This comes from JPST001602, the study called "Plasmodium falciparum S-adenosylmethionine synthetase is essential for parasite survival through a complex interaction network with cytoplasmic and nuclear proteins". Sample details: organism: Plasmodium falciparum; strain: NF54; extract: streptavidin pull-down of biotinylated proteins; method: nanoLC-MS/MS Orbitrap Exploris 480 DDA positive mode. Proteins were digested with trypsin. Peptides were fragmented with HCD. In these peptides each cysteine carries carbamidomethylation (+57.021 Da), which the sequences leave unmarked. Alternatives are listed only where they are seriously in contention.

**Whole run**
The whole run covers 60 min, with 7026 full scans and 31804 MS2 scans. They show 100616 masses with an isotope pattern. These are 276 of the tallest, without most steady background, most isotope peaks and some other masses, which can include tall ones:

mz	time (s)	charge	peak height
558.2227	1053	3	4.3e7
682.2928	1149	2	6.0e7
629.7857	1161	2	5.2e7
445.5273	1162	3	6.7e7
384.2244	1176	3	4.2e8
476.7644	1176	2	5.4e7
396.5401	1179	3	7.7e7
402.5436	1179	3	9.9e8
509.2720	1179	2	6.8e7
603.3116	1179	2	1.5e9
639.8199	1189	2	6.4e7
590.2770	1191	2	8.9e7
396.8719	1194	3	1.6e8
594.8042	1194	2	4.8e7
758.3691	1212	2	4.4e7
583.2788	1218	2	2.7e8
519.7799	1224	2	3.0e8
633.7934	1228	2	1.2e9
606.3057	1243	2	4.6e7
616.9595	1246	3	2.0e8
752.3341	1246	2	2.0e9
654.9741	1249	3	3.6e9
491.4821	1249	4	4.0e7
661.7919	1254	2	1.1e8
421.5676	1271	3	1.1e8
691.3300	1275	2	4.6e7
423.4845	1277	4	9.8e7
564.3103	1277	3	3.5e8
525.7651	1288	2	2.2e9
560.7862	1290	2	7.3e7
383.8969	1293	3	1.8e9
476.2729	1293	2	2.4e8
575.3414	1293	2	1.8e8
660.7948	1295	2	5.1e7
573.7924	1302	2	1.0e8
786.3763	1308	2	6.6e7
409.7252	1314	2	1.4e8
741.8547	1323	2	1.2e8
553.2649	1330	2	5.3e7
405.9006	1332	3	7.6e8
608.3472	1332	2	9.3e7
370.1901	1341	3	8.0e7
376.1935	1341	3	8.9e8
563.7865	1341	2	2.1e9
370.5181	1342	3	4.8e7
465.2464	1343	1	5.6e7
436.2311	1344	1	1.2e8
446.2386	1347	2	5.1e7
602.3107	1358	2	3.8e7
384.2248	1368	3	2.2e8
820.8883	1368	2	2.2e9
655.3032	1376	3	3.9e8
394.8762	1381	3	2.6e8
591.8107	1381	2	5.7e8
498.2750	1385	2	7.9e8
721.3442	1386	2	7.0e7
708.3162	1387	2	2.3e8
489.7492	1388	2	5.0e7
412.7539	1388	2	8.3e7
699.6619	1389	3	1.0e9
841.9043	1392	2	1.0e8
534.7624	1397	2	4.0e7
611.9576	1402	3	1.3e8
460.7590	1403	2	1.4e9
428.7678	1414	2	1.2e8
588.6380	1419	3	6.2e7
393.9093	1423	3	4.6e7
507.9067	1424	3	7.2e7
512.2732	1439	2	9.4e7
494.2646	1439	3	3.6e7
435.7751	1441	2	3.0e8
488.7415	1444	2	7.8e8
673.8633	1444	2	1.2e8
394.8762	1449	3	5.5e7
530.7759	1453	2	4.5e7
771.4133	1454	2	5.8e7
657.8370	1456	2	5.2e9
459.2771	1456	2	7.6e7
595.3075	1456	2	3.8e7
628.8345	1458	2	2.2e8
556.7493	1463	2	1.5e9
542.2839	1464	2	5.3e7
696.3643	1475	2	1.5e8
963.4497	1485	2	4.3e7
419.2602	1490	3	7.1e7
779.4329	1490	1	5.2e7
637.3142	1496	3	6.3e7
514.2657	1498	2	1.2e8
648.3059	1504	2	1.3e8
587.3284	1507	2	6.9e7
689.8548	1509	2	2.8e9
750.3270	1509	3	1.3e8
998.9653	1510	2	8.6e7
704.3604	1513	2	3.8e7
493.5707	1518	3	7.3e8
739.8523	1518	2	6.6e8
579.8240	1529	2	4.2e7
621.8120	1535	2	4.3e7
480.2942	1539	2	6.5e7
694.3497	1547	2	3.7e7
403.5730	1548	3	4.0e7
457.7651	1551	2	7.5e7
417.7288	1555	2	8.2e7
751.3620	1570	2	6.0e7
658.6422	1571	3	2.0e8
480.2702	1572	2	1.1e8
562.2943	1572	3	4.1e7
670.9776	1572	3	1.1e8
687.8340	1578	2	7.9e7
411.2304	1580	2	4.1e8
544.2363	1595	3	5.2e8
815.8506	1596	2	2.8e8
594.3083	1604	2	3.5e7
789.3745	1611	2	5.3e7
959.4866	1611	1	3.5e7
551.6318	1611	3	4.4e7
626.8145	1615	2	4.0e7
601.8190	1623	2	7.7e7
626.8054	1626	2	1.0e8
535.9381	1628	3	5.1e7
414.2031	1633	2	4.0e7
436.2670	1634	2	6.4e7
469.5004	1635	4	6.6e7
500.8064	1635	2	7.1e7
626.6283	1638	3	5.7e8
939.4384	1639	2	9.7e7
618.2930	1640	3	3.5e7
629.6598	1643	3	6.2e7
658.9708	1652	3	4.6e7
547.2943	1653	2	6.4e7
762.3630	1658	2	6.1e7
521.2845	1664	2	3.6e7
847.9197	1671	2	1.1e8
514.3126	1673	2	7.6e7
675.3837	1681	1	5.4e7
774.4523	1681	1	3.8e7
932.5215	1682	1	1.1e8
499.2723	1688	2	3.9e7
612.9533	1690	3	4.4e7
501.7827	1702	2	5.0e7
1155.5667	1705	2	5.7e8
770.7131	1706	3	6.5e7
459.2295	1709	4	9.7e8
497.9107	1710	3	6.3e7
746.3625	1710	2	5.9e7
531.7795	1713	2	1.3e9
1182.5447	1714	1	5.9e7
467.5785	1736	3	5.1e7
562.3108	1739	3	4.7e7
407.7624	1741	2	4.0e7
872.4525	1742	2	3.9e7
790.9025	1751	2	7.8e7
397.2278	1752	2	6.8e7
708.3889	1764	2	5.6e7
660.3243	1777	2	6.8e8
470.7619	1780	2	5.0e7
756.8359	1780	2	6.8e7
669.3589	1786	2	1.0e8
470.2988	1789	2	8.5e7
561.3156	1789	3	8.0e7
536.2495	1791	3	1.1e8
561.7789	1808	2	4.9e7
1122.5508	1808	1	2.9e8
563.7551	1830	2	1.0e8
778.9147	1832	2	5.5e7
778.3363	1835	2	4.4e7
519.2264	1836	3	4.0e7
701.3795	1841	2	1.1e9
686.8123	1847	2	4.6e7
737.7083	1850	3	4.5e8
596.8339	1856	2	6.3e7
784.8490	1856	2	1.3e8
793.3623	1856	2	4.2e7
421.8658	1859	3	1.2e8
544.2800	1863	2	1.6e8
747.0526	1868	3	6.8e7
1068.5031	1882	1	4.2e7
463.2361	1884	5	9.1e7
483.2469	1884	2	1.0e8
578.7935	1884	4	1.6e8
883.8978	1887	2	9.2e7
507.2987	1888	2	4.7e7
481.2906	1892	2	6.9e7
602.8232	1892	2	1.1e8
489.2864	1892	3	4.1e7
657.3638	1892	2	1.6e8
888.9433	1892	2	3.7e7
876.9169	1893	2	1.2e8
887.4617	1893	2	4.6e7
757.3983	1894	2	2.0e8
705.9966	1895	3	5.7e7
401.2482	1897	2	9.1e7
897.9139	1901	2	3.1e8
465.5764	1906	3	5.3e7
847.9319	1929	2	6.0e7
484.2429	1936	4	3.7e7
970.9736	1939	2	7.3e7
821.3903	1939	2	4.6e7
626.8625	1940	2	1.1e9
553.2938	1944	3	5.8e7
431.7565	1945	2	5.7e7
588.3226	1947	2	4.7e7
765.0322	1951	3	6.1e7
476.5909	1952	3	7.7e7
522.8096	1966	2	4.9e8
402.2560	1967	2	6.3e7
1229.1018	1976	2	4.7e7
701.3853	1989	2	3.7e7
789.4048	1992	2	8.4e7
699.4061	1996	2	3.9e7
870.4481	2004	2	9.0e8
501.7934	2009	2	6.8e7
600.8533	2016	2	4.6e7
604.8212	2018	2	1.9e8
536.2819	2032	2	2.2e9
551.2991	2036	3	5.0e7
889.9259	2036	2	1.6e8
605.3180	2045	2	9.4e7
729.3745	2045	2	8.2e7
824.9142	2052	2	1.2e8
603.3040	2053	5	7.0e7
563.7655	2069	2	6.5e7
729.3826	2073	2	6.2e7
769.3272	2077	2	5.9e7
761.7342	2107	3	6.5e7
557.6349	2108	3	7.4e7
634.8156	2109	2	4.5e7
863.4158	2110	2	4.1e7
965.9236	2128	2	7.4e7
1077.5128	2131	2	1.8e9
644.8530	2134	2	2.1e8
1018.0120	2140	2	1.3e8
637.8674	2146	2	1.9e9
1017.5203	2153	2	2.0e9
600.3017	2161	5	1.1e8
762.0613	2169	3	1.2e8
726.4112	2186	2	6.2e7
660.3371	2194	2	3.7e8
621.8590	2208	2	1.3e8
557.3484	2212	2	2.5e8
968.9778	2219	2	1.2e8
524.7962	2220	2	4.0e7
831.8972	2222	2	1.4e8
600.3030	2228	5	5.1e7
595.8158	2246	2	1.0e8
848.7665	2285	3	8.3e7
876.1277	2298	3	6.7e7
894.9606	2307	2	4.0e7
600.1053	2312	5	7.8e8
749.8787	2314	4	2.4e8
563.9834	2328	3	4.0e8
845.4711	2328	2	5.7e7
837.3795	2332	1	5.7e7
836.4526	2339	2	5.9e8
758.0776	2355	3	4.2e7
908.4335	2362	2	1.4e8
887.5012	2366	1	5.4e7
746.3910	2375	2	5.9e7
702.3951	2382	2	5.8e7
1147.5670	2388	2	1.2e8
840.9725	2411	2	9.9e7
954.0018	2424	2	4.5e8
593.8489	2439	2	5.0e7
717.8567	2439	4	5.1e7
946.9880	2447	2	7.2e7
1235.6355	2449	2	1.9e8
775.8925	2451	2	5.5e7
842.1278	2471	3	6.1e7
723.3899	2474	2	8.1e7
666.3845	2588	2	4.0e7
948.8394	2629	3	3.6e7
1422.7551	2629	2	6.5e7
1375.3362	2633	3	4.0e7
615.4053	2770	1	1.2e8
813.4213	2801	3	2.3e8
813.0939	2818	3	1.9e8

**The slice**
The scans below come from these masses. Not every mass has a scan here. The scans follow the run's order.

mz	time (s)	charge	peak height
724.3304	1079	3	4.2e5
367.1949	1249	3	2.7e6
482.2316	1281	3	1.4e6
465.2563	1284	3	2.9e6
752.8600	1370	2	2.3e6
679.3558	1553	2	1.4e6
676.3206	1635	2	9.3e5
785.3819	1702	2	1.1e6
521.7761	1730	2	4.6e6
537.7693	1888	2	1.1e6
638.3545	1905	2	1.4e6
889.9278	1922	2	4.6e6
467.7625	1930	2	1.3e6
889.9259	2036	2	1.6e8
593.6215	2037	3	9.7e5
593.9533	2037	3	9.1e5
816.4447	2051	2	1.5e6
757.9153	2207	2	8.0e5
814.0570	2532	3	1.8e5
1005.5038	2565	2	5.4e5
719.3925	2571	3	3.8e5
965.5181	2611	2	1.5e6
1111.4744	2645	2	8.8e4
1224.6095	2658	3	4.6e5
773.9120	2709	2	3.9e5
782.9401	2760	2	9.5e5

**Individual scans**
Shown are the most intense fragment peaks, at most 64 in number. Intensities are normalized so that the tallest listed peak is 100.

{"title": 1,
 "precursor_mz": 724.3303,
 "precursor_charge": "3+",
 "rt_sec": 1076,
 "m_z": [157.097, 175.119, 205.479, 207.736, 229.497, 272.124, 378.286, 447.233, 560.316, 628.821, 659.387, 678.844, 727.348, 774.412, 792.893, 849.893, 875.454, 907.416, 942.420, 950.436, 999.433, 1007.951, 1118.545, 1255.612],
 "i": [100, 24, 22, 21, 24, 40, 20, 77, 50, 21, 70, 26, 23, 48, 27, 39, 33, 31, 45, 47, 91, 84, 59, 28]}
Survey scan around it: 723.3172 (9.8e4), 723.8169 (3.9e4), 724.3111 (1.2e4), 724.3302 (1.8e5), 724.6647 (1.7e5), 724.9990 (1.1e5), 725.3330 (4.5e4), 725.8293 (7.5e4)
Proposed sequence: GVDSNNNNTHNETDVINSAR
P(correct): 0.99
Fragment assignments: b(2) = 157.097, y(1) = 175.119, b(3) = 272.124, y(4) = 447.233, y(5) = 560.316, y(6) = 659.387, y(13)-NH3 2+ = 727.348, y(7) = 774.412, y(15) 2+ = 849.893, y(8) = 875.454, y(17) 2+ = 950.436, y(18)-NH3 2+ = 999.433, y(18) 2+ = 1007.951, y(10) = 1118.545, y(11) = 1255.612

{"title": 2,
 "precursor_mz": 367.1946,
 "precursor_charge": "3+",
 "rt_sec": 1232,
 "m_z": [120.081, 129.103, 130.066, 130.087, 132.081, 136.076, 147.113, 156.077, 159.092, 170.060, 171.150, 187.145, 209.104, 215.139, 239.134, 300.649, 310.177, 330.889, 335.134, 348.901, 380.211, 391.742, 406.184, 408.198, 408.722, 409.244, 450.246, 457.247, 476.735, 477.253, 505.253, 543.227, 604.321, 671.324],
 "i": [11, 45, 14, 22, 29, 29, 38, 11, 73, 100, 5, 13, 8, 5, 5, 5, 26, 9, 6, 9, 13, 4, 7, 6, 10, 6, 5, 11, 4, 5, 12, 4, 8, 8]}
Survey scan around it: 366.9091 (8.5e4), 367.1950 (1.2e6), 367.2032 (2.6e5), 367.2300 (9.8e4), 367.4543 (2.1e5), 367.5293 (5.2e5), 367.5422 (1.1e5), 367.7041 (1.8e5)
Proposed sequence: WPGHNVVYK
P(correct): 0.99
Fragment assignments: y(1)-H2O = 129.103, y(1)-NH3 = 130.087, immonium Y = 136.076, y(1) = 147.113, immonium W = 159.092, y(2) = 310.177, y(6) 2+ = 380.211, internal-PGHN = 406.184, internal-GHNV = 408.198, y(7) 2+ = 408.722, y(3) = 409.244, internal-HNVV = 450.246, y(8) 2+ = 457.247, internal-PGHNV = 505.253, internal-PGHNVV = 604.321

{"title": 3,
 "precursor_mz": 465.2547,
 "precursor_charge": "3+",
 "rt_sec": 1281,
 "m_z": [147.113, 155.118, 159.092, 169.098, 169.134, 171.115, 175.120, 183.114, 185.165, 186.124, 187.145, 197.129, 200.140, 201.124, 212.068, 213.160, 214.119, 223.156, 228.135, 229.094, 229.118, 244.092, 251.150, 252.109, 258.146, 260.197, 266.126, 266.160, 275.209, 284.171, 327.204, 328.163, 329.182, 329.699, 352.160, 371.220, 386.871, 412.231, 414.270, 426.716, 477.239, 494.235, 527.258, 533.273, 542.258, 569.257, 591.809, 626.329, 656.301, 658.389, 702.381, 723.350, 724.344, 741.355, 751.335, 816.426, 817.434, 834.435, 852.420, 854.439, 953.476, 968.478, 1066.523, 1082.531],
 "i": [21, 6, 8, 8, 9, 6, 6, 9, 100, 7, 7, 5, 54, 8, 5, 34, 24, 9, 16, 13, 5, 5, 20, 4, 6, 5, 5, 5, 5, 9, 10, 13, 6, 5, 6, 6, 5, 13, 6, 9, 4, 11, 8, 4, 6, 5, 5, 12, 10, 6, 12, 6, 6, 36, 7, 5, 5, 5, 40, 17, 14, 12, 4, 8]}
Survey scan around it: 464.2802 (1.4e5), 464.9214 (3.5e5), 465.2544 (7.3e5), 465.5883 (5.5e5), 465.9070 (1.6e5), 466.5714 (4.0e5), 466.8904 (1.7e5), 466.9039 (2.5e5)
Proposed sequence: VLVNNIDVDHQK
P(correct): 0.99
Fragment assignments: y(1) = 147.113, a(2) = 185.165, b(2) = 213.160, y(2)-NH3 = 258.146, internal-VNN = 328.163, internal-VDH = 352.160, y(3) = 412.231, y(4) = 527.258, y(5) = 626.329, y(6)-H2O = 723.350, y(6) = 741.355, y(7) = 854.439, y(8) = 968.478, y(9) = 1082.531
Probable co-eluting peptide: IVNITPVNEEHK [z=3] - y(2) = 284.171, b(3) = 327.204, y(4) = 542.258, y(5) = 656.301, y(7) = 852.420, y(8) = 953.476

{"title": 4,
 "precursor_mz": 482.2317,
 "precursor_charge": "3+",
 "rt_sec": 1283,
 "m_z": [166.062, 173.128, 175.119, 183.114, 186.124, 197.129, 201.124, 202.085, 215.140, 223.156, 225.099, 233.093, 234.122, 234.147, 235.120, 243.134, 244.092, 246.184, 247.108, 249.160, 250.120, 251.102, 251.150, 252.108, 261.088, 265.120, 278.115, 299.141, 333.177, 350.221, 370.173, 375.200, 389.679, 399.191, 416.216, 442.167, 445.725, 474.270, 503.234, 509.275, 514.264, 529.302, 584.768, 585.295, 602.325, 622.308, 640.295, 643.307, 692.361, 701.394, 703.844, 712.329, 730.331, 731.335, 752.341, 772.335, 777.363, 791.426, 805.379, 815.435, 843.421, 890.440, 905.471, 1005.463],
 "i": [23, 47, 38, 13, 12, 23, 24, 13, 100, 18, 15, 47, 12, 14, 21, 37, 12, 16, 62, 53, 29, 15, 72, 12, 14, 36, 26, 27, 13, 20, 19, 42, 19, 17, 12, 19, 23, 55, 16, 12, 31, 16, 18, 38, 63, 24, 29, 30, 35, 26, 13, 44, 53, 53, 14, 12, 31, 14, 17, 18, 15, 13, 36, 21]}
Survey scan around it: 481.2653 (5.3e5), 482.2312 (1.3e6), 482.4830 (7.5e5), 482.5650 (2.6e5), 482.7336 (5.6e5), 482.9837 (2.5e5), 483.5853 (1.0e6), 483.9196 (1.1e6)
Proposed sequence: IYYDIHNEYSK
P(correct): 0.90
Fragment assignments: y(2) = 234.147, a(2) = 249.160, y(7) 2+ = 445.725, y(8) 2+ = 503.234, y(9) 2+ = 584.768, y(5) = 640.295, y(6) = 777.363, b(6) = 805.379, y(7) = 890.440, y(8) = 1005.463

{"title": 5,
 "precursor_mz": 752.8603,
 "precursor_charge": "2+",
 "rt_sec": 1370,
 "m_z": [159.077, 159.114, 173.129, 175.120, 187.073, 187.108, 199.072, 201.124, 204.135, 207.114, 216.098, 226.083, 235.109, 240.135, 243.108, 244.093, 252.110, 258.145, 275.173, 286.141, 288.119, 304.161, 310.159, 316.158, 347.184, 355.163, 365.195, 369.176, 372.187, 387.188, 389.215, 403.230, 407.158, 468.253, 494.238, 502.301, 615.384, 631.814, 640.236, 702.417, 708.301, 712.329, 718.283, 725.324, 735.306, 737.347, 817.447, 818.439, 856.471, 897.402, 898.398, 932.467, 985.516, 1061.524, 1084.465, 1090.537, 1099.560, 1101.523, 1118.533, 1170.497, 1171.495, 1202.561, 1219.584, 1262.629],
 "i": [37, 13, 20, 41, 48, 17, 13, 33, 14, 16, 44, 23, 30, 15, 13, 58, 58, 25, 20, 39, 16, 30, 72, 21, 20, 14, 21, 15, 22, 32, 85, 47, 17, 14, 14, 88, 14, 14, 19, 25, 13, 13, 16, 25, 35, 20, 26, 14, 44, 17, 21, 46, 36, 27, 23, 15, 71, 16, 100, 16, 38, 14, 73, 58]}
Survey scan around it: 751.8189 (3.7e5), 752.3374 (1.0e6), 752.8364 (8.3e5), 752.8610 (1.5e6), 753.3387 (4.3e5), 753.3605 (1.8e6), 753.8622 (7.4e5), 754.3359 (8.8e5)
Proposed sequence: ADVTGEDDSLLNQK
P(correct): 0.99
Fragment assignments: a(2) = 159.077, b(2) = 187.073, a(3) = 258.145, y(2) = 275.173, b(3) = 286.141, internal-TGE = 288.119, b(4)-H2O = 369.176, y(3)-NH3 = 372.187, b(4) = 387.188, y(3) = 389.215, y(4) = 502.301, y(5) = 615.384, y(6) = 702.417, y(7) = 817.447, y(8) = 932.467, y(9) = 1061.524, y(10)-NH3 = 1101.523, y(10) = 1118.533, y(11)-NH3 = 1202.561, y(11) = 1219.584

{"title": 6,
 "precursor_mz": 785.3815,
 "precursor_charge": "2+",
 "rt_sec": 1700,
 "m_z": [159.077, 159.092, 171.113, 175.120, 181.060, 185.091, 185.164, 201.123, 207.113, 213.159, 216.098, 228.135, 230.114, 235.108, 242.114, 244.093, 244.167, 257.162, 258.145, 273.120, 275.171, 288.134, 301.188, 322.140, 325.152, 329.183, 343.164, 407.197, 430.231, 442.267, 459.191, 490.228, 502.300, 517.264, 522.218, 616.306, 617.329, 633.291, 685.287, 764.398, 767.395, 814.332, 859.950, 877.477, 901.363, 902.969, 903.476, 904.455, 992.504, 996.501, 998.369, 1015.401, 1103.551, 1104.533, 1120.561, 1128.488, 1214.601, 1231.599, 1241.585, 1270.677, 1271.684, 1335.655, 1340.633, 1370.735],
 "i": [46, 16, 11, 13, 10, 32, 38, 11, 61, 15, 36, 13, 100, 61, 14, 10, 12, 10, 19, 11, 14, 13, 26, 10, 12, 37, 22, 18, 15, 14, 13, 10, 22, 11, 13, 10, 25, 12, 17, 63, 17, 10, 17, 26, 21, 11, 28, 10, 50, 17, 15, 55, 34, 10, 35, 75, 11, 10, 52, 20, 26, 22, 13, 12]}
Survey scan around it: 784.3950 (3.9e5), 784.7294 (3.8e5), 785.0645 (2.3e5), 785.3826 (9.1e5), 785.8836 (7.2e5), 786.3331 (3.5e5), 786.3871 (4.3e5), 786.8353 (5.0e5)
Proposed sequence: SAAVLLNSEYDMEK
P(correct): 0.99
Fragment assignments: b(2) = 159.077, b(3) = 230.114, y(2)-H2O = 258.145, a(4) = 301.188, b(4) = 329.183, y(3) = 407.197, b(5) = 442.267, y(5) = 685.287, y(6) = 814.332, y(7) = 901.363, y(8)-NH3 = 998.369, y(8) = 1015.401, y(9) = 1128.488, y(11) = 1340.633

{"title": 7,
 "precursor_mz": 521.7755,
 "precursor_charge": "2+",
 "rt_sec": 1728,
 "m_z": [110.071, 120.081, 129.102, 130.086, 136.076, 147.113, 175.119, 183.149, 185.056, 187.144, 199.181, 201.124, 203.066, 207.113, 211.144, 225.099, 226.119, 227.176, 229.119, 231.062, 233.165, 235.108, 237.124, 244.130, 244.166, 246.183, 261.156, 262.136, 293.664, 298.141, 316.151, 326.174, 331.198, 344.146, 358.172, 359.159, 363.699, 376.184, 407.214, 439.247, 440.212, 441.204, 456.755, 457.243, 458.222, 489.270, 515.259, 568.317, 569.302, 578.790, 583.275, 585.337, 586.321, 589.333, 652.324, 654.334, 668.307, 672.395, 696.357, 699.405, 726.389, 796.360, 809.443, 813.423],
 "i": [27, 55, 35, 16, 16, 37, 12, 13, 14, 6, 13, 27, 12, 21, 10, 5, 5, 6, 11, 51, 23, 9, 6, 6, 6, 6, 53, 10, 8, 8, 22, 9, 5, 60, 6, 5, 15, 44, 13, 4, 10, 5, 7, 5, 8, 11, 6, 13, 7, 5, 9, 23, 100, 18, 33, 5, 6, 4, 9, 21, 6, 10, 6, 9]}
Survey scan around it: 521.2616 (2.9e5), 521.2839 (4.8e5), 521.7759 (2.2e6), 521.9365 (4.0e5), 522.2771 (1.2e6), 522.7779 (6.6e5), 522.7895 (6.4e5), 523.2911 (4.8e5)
Proposed sequence: DDLLPLN(deam)NK
P(correct): 0.80
Other possibilities: DDLLPLNN(deam)K (confidence 0.20)
Fragment assignments (best match): y(1)-H2O = 129.102, y(1)-NH3 = 130.086, y(1) = 147.113, internal-LP-CO = 183.149, internal-LL-CO = 199.181, internal-DL-CO = 201.124, a(2) = 203.066, internal-LP = 211.144, internal-LL = 227.176, internal-DL = 229.119, b(2) = 231.062, y(2)-NH3 = 244.130, y(2) = 261.156, y(5) 2+ = 293.664, a(3) = 316.151, internal-PLN(deam) = 326.174, b(3) = 344.146, y(3)-H2O = 358.172, y(3)-NH3 = 359.159, y(3) = 376.184, internal-PLN(deam)N = 440.212, y(4) = 489.270, y(5) = 586.321, y(6) = 699.405

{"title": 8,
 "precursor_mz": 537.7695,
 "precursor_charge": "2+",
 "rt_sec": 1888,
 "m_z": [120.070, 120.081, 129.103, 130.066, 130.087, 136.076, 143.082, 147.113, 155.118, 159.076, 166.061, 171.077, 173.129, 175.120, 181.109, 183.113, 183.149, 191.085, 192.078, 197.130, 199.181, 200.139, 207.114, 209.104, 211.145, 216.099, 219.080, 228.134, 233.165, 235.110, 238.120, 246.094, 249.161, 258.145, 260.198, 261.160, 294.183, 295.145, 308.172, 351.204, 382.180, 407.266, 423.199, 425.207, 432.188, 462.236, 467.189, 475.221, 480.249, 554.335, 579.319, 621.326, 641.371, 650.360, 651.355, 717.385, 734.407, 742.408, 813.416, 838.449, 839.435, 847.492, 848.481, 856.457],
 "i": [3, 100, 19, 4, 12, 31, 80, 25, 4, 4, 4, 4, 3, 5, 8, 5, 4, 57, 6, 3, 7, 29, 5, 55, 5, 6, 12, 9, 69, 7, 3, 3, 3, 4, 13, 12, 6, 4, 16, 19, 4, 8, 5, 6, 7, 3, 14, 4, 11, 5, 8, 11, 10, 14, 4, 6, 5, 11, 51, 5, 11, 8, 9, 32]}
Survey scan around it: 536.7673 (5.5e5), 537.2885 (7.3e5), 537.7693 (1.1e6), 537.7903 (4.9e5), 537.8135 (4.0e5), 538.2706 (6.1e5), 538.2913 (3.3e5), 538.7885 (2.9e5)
Proposed sequence: SMNTSFFLK
P(correct): 0.99
Fragment assignments: immonium F = 120.081, y(1)-H2O = 129.103, y(1)-NH3 = 130.087, y(1) = 147.113, a(2) = 191.085, b(2) = 219.080, y(2) = 260.198, y(3) = 407.266, y(4) = 554.335, y(5) = 641.371, y(6) = 742.408, y(7)-H2O = 838.449, y(7)-NH3 = 839.435, y(7) = 856.457
Probable co-eluting peptide: NIILPVYDK [z=2] - b(2) = 228.134, y(3) = 425.207, y(5) = 621.326, y(6) = 734.407, y(7) = 847.492

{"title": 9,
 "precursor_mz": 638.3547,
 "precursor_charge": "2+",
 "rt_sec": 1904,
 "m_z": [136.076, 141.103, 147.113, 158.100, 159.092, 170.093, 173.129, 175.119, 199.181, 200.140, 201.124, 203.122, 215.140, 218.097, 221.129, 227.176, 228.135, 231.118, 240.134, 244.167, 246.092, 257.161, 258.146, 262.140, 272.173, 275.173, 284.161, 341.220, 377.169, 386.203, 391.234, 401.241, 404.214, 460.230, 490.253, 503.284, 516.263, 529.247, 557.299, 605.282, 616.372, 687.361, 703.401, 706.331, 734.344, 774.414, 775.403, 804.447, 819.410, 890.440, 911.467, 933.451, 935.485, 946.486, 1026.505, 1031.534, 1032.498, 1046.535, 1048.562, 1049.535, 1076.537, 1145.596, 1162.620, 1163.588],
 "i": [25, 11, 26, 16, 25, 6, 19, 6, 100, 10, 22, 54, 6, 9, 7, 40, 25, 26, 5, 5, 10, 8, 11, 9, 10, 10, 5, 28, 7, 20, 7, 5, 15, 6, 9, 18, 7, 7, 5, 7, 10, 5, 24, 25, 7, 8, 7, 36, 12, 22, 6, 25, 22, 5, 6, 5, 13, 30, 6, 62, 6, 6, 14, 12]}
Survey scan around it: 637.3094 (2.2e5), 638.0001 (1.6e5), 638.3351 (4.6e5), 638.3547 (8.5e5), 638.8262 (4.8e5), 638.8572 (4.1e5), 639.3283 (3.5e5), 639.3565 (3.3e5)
Proposed sequence: ILNMTSLVEQK
P(correct): 0.99
Fragment assignments: y(1) = 147.113, internal-SL-CO = 173.129, a(2) = 199.181, internal-LN-CO = 200.140, internal-SL = 201.124, internal-NM-CO = 218.097, b(2) = 227.176, internal-LN = 228.135, internal-NM = 246.092, y(2)-H2O = 257.161, y(2)-NH3 = 258.146, y(2) = 275.173, b(3) = 341.220, y(3)-H2O = 386.203, internal-TSLV = 401.241, y(3) = 404.214, y(4) = 503.284, y(9)-H2O 2+ = 516.263, y(5) = 616.372, y(6) = 703.401, y(7) = 804.447, y(8) = 935.485, y(9)-NH3 = 1032.498, y(9) = 1049.535, y(10)-NH3 = 1145.596, y(10) = 1162.620

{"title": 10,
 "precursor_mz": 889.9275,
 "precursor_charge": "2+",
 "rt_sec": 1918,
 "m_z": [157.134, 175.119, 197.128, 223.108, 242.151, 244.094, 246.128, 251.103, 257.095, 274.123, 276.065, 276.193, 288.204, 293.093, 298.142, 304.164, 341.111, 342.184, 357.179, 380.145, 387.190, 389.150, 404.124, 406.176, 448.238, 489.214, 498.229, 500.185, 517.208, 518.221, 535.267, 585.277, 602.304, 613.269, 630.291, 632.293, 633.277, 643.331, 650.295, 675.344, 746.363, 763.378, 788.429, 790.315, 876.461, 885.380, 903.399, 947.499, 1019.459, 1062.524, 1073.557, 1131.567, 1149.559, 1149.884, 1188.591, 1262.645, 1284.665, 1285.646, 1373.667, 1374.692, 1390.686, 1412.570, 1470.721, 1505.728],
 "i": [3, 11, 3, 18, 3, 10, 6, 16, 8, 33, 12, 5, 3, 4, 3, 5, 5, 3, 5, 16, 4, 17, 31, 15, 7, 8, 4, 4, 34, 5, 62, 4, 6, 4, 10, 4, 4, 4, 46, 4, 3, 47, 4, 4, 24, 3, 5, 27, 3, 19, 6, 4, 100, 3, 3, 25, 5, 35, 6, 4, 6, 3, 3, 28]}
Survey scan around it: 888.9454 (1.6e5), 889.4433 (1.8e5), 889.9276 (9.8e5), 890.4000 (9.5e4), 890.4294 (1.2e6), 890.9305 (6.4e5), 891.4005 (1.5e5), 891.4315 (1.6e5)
Proposed sequence: ICDQISDAILDSCLR
P(correct): 0.99
Fragment assignments: y(1) = 175.119, internal-QI = 242.151, internal-DQ = 244.094, a(2) = 246.128, b(2) = 274.123, internal-CD = 276.065, y(2) = 288.204, internal-DQI = 357.179, internal-ISDA = 387.190, b(3) = 389.150, internal-CDQ = 404.124, y(3) = 448.238, a(4) = 489.214, b(4)-NH3 = 500.185, b(4) = 517.208, y(4) = 535.267, b(5)-NH3 = 613.269, b(5) = 630.291, y(5) = 650.295, y(6) = 763.378, y(7) = 876.461, b(8)-H2O = 885.380, y(8) = 947.499, y(9) = 1062.524, y(10) = 1149.559, y(11) = 1262.645, y(12)-NH3 = 1373.667, y(13) = 1505.728

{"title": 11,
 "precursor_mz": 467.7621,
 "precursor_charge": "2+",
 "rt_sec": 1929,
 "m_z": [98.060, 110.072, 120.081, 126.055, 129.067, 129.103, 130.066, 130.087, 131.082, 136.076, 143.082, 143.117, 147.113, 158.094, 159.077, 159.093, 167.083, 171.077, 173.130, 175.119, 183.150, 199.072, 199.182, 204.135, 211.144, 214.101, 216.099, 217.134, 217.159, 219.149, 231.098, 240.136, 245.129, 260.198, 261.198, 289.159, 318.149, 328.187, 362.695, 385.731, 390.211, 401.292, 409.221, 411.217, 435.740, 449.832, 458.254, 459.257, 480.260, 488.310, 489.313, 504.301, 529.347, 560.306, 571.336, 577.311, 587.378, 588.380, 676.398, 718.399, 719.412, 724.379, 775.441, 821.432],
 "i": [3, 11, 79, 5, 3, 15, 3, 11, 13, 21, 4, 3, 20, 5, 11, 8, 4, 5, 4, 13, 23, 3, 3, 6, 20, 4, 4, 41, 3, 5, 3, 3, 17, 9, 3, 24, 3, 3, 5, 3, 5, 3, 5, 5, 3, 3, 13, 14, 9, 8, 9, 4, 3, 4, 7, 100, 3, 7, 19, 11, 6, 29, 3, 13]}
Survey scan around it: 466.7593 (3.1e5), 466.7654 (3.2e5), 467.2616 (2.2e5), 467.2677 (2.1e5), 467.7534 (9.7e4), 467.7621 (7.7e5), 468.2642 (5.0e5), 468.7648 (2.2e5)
Proposed sequence: LPFPASFR
P(correct): 0.99
Fragment assignments: immonium F = 120.081, internal-AS-CO = 131.082, y(1)-NH3 = 158.094, internal-AS = 159.077, y(1) = 175.119, a(2) = 183.150, b(2) = 211.144, internal-PF-CO = 217.134, internal-PF = 245.129, y(5) 2+ = 289.159, y(6) 2+ = 362.695, y(3) = 409.221, y(7) 2+ = 411.217, y(4) = 480.260, y(5) = 577.311, y(6) = 724.379, y(7) = 821.432

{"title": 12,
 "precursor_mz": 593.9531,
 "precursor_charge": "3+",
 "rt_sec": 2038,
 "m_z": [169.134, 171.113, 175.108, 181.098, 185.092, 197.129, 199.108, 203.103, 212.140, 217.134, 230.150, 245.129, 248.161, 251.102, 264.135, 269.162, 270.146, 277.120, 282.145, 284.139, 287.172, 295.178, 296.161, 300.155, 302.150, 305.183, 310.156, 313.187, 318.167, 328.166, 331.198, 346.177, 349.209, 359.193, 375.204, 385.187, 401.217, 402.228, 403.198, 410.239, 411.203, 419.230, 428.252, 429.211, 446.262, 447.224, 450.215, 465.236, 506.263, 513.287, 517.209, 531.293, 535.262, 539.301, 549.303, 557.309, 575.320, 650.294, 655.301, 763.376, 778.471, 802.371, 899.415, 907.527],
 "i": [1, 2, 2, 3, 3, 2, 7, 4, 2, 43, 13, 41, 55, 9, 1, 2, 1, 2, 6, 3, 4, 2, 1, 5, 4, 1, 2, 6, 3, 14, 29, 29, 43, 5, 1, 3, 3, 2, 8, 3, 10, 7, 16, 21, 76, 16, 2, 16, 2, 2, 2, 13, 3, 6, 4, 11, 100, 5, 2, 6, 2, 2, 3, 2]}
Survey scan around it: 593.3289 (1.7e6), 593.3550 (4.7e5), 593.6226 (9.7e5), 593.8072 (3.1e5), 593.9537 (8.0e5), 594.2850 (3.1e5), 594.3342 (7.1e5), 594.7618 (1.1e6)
Proposed sequence: ICDQISDAILDSCLR isolated at M+1
P(correct): 0.45
Fragment assignments: b(4) = 517.209, y(4) = 535.262, y(5) = 650.294, y(6) = 763.376

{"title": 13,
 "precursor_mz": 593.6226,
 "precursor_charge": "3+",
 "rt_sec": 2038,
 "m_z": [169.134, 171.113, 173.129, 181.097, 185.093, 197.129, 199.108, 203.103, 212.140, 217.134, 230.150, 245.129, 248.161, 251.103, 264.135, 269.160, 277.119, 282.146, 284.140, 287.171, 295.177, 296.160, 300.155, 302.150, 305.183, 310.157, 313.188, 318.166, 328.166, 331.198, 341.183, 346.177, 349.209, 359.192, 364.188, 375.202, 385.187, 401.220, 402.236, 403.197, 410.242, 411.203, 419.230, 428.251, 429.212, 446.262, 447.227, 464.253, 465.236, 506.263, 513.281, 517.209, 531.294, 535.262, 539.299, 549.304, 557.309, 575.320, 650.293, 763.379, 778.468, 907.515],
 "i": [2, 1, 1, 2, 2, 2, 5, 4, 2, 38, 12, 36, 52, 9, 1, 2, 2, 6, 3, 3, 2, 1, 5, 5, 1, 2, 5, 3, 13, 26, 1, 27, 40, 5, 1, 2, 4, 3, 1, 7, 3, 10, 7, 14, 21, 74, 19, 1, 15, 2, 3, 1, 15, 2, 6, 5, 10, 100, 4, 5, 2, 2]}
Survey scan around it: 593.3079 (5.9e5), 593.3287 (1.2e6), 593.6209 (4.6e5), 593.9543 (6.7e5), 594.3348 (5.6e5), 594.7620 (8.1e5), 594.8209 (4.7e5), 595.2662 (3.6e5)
The same neutral mass as scan 10, in a different charge state, but 2 min later. Recurring here: scan 10's b(4), y(4), y(5) and y(6).
Proposed sequence: ICDQISDAILDSCLR
P(correct): 0.90
Fragment assignments: b(4) = 517.209, y(4) = 535.262, y(5) = 650.293, y(6) = 763.379

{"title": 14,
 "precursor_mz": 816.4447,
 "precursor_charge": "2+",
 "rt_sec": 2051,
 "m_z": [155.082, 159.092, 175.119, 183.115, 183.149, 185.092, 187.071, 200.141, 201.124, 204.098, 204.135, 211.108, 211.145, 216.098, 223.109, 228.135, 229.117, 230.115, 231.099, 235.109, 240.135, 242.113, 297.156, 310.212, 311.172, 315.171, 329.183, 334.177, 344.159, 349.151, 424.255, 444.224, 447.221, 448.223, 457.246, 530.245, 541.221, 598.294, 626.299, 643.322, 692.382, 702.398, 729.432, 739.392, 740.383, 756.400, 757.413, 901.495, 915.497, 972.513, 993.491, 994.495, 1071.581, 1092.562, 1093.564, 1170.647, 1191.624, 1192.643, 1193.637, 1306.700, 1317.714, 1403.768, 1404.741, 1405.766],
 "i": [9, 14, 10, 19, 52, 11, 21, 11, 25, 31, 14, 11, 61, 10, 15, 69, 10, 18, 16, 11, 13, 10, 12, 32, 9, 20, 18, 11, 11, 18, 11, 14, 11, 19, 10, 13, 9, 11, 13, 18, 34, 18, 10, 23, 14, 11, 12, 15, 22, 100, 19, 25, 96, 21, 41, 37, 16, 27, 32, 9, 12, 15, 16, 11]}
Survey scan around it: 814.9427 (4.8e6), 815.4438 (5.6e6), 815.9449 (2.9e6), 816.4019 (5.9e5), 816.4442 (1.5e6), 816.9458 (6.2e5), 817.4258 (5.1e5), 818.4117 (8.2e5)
Proposed sequence: INSFVVGGEELVNVR
P(correct): 0.99
Fragment assignments: y(1) = 175.119, a(2) = 200.141, b(2)-NH3 = 211.108, b(2) = 228.135, b(3)-H2O = 297.156, b(3) = 315.171, internal-SFV = 334.177, internal-NSF = 349.151, b(4)-H2O = 444.224, internal-NSFV = 448.223, y(6) = 729.432, b(8)-H2O = 756.400, y(8) = 915.497, y(9) = 972.513, y(10) = 1071.581, y(11) = 1170.647, y(12) = 1317.714, y(13) = 1404.741

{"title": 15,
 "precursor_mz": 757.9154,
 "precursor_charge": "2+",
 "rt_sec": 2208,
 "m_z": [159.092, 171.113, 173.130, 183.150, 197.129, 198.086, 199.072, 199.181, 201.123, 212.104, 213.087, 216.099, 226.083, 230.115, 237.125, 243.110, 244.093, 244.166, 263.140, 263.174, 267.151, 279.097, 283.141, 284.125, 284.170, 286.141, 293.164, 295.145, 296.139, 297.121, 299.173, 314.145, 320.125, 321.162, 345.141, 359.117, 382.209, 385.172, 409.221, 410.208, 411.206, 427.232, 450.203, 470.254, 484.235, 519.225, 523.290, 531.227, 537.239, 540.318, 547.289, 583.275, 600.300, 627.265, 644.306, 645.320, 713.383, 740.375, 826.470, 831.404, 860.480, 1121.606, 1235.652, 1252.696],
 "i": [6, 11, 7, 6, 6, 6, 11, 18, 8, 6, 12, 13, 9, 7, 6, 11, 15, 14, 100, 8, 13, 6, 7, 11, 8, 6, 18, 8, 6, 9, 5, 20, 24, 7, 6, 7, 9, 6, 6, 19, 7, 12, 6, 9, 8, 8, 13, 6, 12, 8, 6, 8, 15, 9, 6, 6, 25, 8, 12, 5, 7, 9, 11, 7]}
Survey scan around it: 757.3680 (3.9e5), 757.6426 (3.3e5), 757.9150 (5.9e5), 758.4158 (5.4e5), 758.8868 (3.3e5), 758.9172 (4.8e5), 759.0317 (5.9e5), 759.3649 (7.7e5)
Proposed sequence: QNALIIEDNKIPF
P(correct): 0.85
Fragment assignments: b(2)-NH3 = 226.083, b(2) = 243.110, y(2) = 263.140, b(3)-H2O = 296.139, b(3)-NH3 = 297.121, internal-NAL = 299.173, b(3) = 314.145, b(4)-H2O = 409.221, b(4)-NH3 = 410.208, b(4) = 427.232, b(5)-NH3 = 523.290, b(5) = 540.318, b(10)-H2O = 1121.606, b(11) = 1252.696

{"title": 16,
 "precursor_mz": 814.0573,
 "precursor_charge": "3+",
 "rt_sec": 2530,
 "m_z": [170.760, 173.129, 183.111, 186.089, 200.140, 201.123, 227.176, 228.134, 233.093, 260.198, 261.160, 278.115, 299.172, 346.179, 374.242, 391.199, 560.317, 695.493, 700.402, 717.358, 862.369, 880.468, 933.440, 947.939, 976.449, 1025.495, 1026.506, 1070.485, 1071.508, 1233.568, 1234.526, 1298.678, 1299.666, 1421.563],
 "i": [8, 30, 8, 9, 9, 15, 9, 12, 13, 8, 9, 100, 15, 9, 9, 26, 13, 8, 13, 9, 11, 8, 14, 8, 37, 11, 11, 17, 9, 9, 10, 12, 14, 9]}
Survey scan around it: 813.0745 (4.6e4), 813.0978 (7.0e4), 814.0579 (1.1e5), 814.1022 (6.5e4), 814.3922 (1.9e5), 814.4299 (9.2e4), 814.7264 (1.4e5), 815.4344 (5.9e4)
Proposed sequence: YNIVGGLFEDVYHEEDWNIK
P(correct): 0.90
Fragment assignments: internal-NI-CO = 200.140, internal-NI = 228.134, y(2) = 260.198, internal-LF = 261.160, b(2) = 278.115, y(3) = 374.242, b(3) = 391.199, y(4) = 560.317, y(13) 2+ = 862.369, y(7) = 933.440, y(17) 2+ = 1025.495, y(8) = 1070.485, y(9) = 1233.568

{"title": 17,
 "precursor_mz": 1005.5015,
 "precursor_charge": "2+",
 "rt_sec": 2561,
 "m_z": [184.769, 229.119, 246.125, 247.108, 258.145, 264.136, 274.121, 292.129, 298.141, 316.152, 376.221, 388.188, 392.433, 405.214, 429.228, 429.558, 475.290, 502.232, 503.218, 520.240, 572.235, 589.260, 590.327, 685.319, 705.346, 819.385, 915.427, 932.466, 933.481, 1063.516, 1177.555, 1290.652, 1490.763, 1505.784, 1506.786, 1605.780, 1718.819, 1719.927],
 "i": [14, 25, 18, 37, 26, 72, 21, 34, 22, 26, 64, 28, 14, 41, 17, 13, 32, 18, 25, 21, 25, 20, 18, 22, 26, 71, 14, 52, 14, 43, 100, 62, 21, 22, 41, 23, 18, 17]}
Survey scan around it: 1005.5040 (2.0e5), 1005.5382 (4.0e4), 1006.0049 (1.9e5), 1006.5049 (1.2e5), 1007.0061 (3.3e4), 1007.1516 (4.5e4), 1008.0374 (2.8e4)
Proposed sequence: QYLDSLINMINDDVTQK
P(correct): 0.99
Fragment assignments: internal-LD = 229.119, y(2)-NH3 = 258.145, a(2) = 264.136, b(2)-H2O = 274.121, b(2) = 292.129, internal-LDS-H2O = 298.141, internal-LDS = 316.152, y(3) = 376.221, b(3)-NH3 = 388.188, b(3) = 405.214, y(4) = 475.290, b(4)-H2O = 502.232, b(4)-NH3 = 503.218, b(4) = 520.240, b(5)-H2O = 589.260, y(6) = 705.346, y(7) = 819.385, y(8) = 932.466, y(9) = 1063.516, y(10) = 1177.555, y(11) = 1290.652, y(13) = 1490.763, y(14) = 1605.780, b(15)-NH3 = 1718.819

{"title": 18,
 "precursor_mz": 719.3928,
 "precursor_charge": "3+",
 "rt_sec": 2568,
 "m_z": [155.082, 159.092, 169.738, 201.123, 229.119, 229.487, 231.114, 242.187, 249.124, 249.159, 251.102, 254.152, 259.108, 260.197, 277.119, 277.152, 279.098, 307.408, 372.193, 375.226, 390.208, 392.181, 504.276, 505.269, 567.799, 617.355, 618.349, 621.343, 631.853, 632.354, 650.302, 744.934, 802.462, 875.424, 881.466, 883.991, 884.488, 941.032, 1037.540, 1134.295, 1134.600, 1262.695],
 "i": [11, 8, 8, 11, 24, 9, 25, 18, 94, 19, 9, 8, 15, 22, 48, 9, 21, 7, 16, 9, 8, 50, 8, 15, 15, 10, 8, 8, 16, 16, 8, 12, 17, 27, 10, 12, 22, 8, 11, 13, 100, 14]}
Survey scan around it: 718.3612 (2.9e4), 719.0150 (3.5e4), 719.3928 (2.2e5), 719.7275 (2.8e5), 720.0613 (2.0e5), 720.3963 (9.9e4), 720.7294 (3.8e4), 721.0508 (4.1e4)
Proposed sequence: EFLYDLIKPGVYTIEDLK
P(correct): 0.99
Fragment assignments: internal-PG = 155.082, internal-DL-CO = 201.123, internal-DL = 229.119, y(2)-H2O = 242.187, a(2) = 249.124, internal-YD-CO = 251.102, internal-PGV = 254.152, b(2)-H2O = 259.108, y(2) = 260.197, b(2) = 277.119, internal-YD = 279.098, b(3)-H2O = 372.193, y(3) = 375.226, b(3) = 390.208, internal-LYD = 392.181, y(4) = 504.276, internal-LYDL = 505.269, y(10) 2+ = 567.799, y(5) = 617.355, y(11) 2+ = 631.853, y(11) 2+ iso1 = 632.354, y(13) 2+ = 744.934, y(14) 2+ = 802.462, y(7) = 881.466, y(15) 2+ = 883.991, y(15) 2+ iso1 = 884.488, y(9) = 1037.540, y(10) = 1134.600, y(11) = 1262.695

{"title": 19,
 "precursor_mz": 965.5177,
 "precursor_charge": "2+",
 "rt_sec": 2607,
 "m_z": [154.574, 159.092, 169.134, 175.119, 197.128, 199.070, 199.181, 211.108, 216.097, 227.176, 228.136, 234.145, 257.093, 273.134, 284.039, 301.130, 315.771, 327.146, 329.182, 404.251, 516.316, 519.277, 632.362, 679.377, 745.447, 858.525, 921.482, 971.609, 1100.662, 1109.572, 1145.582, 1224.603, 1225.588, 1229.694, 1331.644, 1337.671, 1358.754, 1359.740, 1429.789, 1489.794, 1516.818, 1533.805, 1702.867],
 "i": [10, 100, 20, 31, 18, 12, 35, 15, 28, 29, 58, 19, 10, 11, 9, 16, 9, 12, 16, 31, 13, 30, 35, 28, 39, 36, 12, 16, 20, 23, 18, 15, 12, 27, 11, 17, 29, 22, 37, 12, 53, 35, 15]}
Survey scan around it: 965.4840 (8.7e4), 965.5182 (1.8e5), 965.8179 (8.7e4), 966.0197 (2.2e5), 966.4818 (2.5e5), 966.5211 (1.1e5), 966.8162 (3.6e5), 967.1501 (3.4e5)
Proposed sequence: LNWSAEEELLLLDGISK
P(correct): 0.99
Fragment assignments: immonium W = 159.092, internal-LL-CO = 199.181, b(2)-NH3 = 211.108, internal-LL = 227.176, b(2) = 228.136, y(2) = 234.145, internal-NW-CO = 273.134, internal-NW = 301.130, y(4) = 404.251, y(5) = 519.277, y(6) = 632.362, y(7) = 745.447, y(8) = 858.525, y(9) = 971.609, y(10) = 1100.662, y(11) = 1229.694, y(12) = 1358.754, y(13) = 1429.789, y(14) = 1516.818, y(15) = 1702.867

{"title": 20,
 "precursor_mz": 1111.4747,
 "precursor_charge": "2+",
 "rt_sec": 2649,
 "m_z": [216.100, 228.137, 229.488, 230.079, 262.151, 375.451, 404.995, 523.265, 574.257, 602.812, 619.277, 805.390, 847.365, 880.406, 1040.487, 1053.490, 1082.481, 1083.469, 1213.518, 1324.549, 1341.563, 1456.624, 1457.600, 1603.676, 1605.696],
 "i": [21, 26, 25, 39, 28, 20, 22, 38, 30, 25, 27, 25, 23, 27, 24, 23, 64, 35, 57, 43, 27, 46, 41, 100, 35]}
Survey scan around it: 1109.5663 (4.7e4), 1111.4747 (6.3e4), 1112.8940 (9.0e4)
Proposed sequence: EFDNIFDQMSDELDNFSR
P(correct): 0.90
Fragment assignments: internal-NI = 228.137, internal-DN = 230.079, y(2) = 262.151, y(4) = 523.265, b(5) = 619.277, y(9) = 1082.481, y(10) = 1213.518, y(11)-NH3 = 1324.549, y(11) = 1341.563, y(12) = 1456.624, y(13) = 1603.676

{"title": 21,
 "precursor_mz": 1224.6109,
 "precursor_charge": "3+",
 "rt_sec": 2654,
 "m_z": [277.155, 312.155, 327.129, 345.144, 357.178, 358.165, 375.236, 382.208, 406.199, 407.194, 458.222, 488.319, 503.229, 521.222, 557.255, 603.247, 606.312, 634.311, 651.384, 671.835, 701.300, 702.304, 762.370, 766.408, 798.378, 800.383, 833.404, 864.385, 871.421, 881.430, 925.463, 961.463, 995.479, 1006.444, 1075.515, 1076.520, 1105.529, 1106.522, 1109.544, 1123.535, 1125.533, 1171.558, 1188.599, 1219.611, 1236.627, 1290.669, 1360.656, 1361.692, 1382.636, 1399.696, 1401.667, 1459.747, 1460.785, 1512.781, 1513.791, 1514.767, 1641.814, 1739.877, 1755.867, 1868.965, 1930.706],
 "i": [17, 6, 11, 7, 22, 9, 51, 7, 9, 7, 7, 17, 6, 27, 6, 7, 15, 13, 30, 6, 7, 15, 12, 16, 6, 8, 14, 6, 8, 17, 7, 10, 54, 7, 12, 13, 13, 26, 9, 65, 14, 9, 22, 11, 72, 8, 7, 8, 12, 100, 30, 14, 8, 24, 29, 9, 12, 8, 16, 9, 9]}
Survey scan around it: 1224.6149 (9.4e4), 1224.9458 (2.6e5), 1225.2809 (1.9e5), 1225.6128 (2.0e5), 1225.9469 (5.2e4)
Proposed sequence: YLEDIQAQNITAVNETLNEIYLQNDDYISLR
P(correct): 0.99
Fragment assignments: b(2) = 277.155, internal-DIQ = 357.178, internal-LED = 358.165, y(3) = 375.236, b(3) = 406.199, y(4) = 488.319, b(4) = 521.222, a(5) = 606.312, b(5) = 634.311, y(5) = 651.384, b(6) = 762.370, y(6) = 766.408, b(7) = 833.404, y(7) = 881.430, b(8) = 961.463, y(8) = 995.479, b(9) = 1075.515, b(9) iso1 = 1076.520, y(9)-H2O = 1105.529, y(9)-NH3 = 1106.522, y(9) = 1123.535, b(10)-NH3 = 1171.558, b(10) = 1188.599, y(10)-NH3 = 1219.611, y(10) = 1236.627, y(22)-NH3 2+ = 1290.669, b(12) = 1360.656, y(11) = 1399.696, b(13) = 1459.747, y(12) = 1512.781, y(12) iso1 = 1513.791, y(13) = 1641.814, y(14) = 1755.867, y(15) = 1868.965

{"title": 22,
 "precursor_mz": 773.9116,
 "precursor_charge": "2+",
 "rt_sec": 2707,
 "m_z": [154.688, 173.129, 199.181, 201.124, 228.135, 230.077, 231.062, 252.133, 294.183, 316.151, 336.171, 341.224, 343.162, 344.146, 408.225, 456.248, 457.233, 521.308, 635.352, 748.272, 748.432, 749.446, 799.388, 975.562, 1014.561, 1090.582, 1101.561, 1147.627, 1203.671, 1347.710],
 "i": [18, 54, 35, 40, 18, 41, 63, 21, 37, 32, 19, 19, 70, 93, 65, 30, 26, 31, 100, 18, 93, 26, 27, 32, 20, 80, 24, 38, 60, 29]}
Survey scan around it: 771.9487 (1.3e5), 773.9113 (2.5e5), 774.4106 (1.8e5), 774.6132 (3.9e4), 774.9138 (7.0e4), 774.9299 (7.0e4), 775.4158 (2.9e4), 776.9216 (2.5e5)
Proposed sequence: DDILDNLININFK
P(correct): 0.99
Fragment assignments: internal-NL = 228.135, internal-DN = 230.077, b(2) = 231.062, y(2) = 294.183, a(3) = 316.151, internal-LDN = 343.162, b(3) = 344.146, y(3) = 408.225, internal-ILDN = 456.248, b(4) = 457.233, y(4) = 521.308, y(5) = 635.352, y(6) = 748.432, b(7) = 799.388, y(8) = 975.562, y(9) = 1090.582, y(10) = 1203.671

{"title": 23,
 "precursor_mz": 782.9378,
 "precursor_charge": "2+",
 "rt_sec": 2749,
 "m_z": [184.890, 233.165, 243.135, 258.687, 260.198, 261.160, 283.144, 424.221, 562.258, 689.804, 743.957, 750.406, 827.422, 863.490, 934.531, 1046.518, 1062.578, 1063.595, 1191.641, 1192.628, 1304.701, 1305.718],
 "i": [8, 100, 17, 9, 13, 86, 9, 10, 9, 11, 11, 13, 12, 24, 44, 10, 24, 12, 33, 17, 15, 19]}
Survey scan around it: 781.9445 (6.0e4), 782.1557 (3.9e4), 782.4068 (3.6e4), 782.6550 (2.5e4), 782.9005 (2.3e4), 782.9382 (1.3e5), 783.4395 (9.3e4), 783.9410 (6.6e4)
Proposed sequence: IFIEQALDDFIIK
P(correct): 0.99
Fragment assignments: a(2) = 233.165, internal-IE = 243.135, y(2) = 260.198, b(2) = 261.160, y(6) = 750.406, y(7) = 863.490, y(8) = 934.531, y(9) = 1062.578, y(10) = 1191.641, y(11) = 1304.701

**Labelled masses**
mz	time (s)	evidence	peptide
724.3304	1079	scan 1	GVDSNNNNTHNETDVINSAR
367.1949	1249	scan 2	WPGHNVVYK
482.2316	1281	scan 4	IYYDIHNEYSK
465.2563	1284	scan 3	VLVNNIDVDHQK
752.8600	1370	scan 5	ADVTGEDDSLLNQK
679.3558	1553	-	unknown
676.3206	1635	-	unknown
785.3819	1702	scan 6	SAAVLLNSEYDMEK
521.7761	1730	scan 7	DDLLPLN(deam)NK (site uncertain)
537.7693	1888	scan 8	SMNTSFFLK
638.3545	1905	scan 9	ILNMTSLVEQK
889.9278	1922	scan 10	ICDQISDAILDSCLR
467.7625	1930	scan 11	LPFPASFR
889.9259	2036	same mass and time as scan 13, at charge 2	ICDQISDAILDSCLR
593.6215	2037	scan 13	ICDQISDAILDSCLR
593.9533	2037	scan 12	ICDQISDAILDSCLR isolated at M+1 (only a guess)
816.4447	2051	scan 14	INSFVVGGEELVNVR
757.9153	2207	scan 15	QNALIIEDNKIPF
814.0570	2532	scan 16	YNIVGGLFEDVYHEEDWNIK
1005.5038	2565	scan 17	QYLDSLINMINDDVTQK
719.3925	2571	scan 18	EFLYDLIKPGVYTIEDLK
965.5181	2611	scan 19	LNWSAEEELLLLDGISK
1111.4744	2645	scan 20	EFDNIFDQMSDELDNFSR
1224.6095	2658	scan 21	YLEDIQAQNITAVNETLNEIYLQNDDYISLR
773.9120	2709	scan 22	DDILDNLININFK
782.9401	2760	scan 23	IFIEQALDDFIIK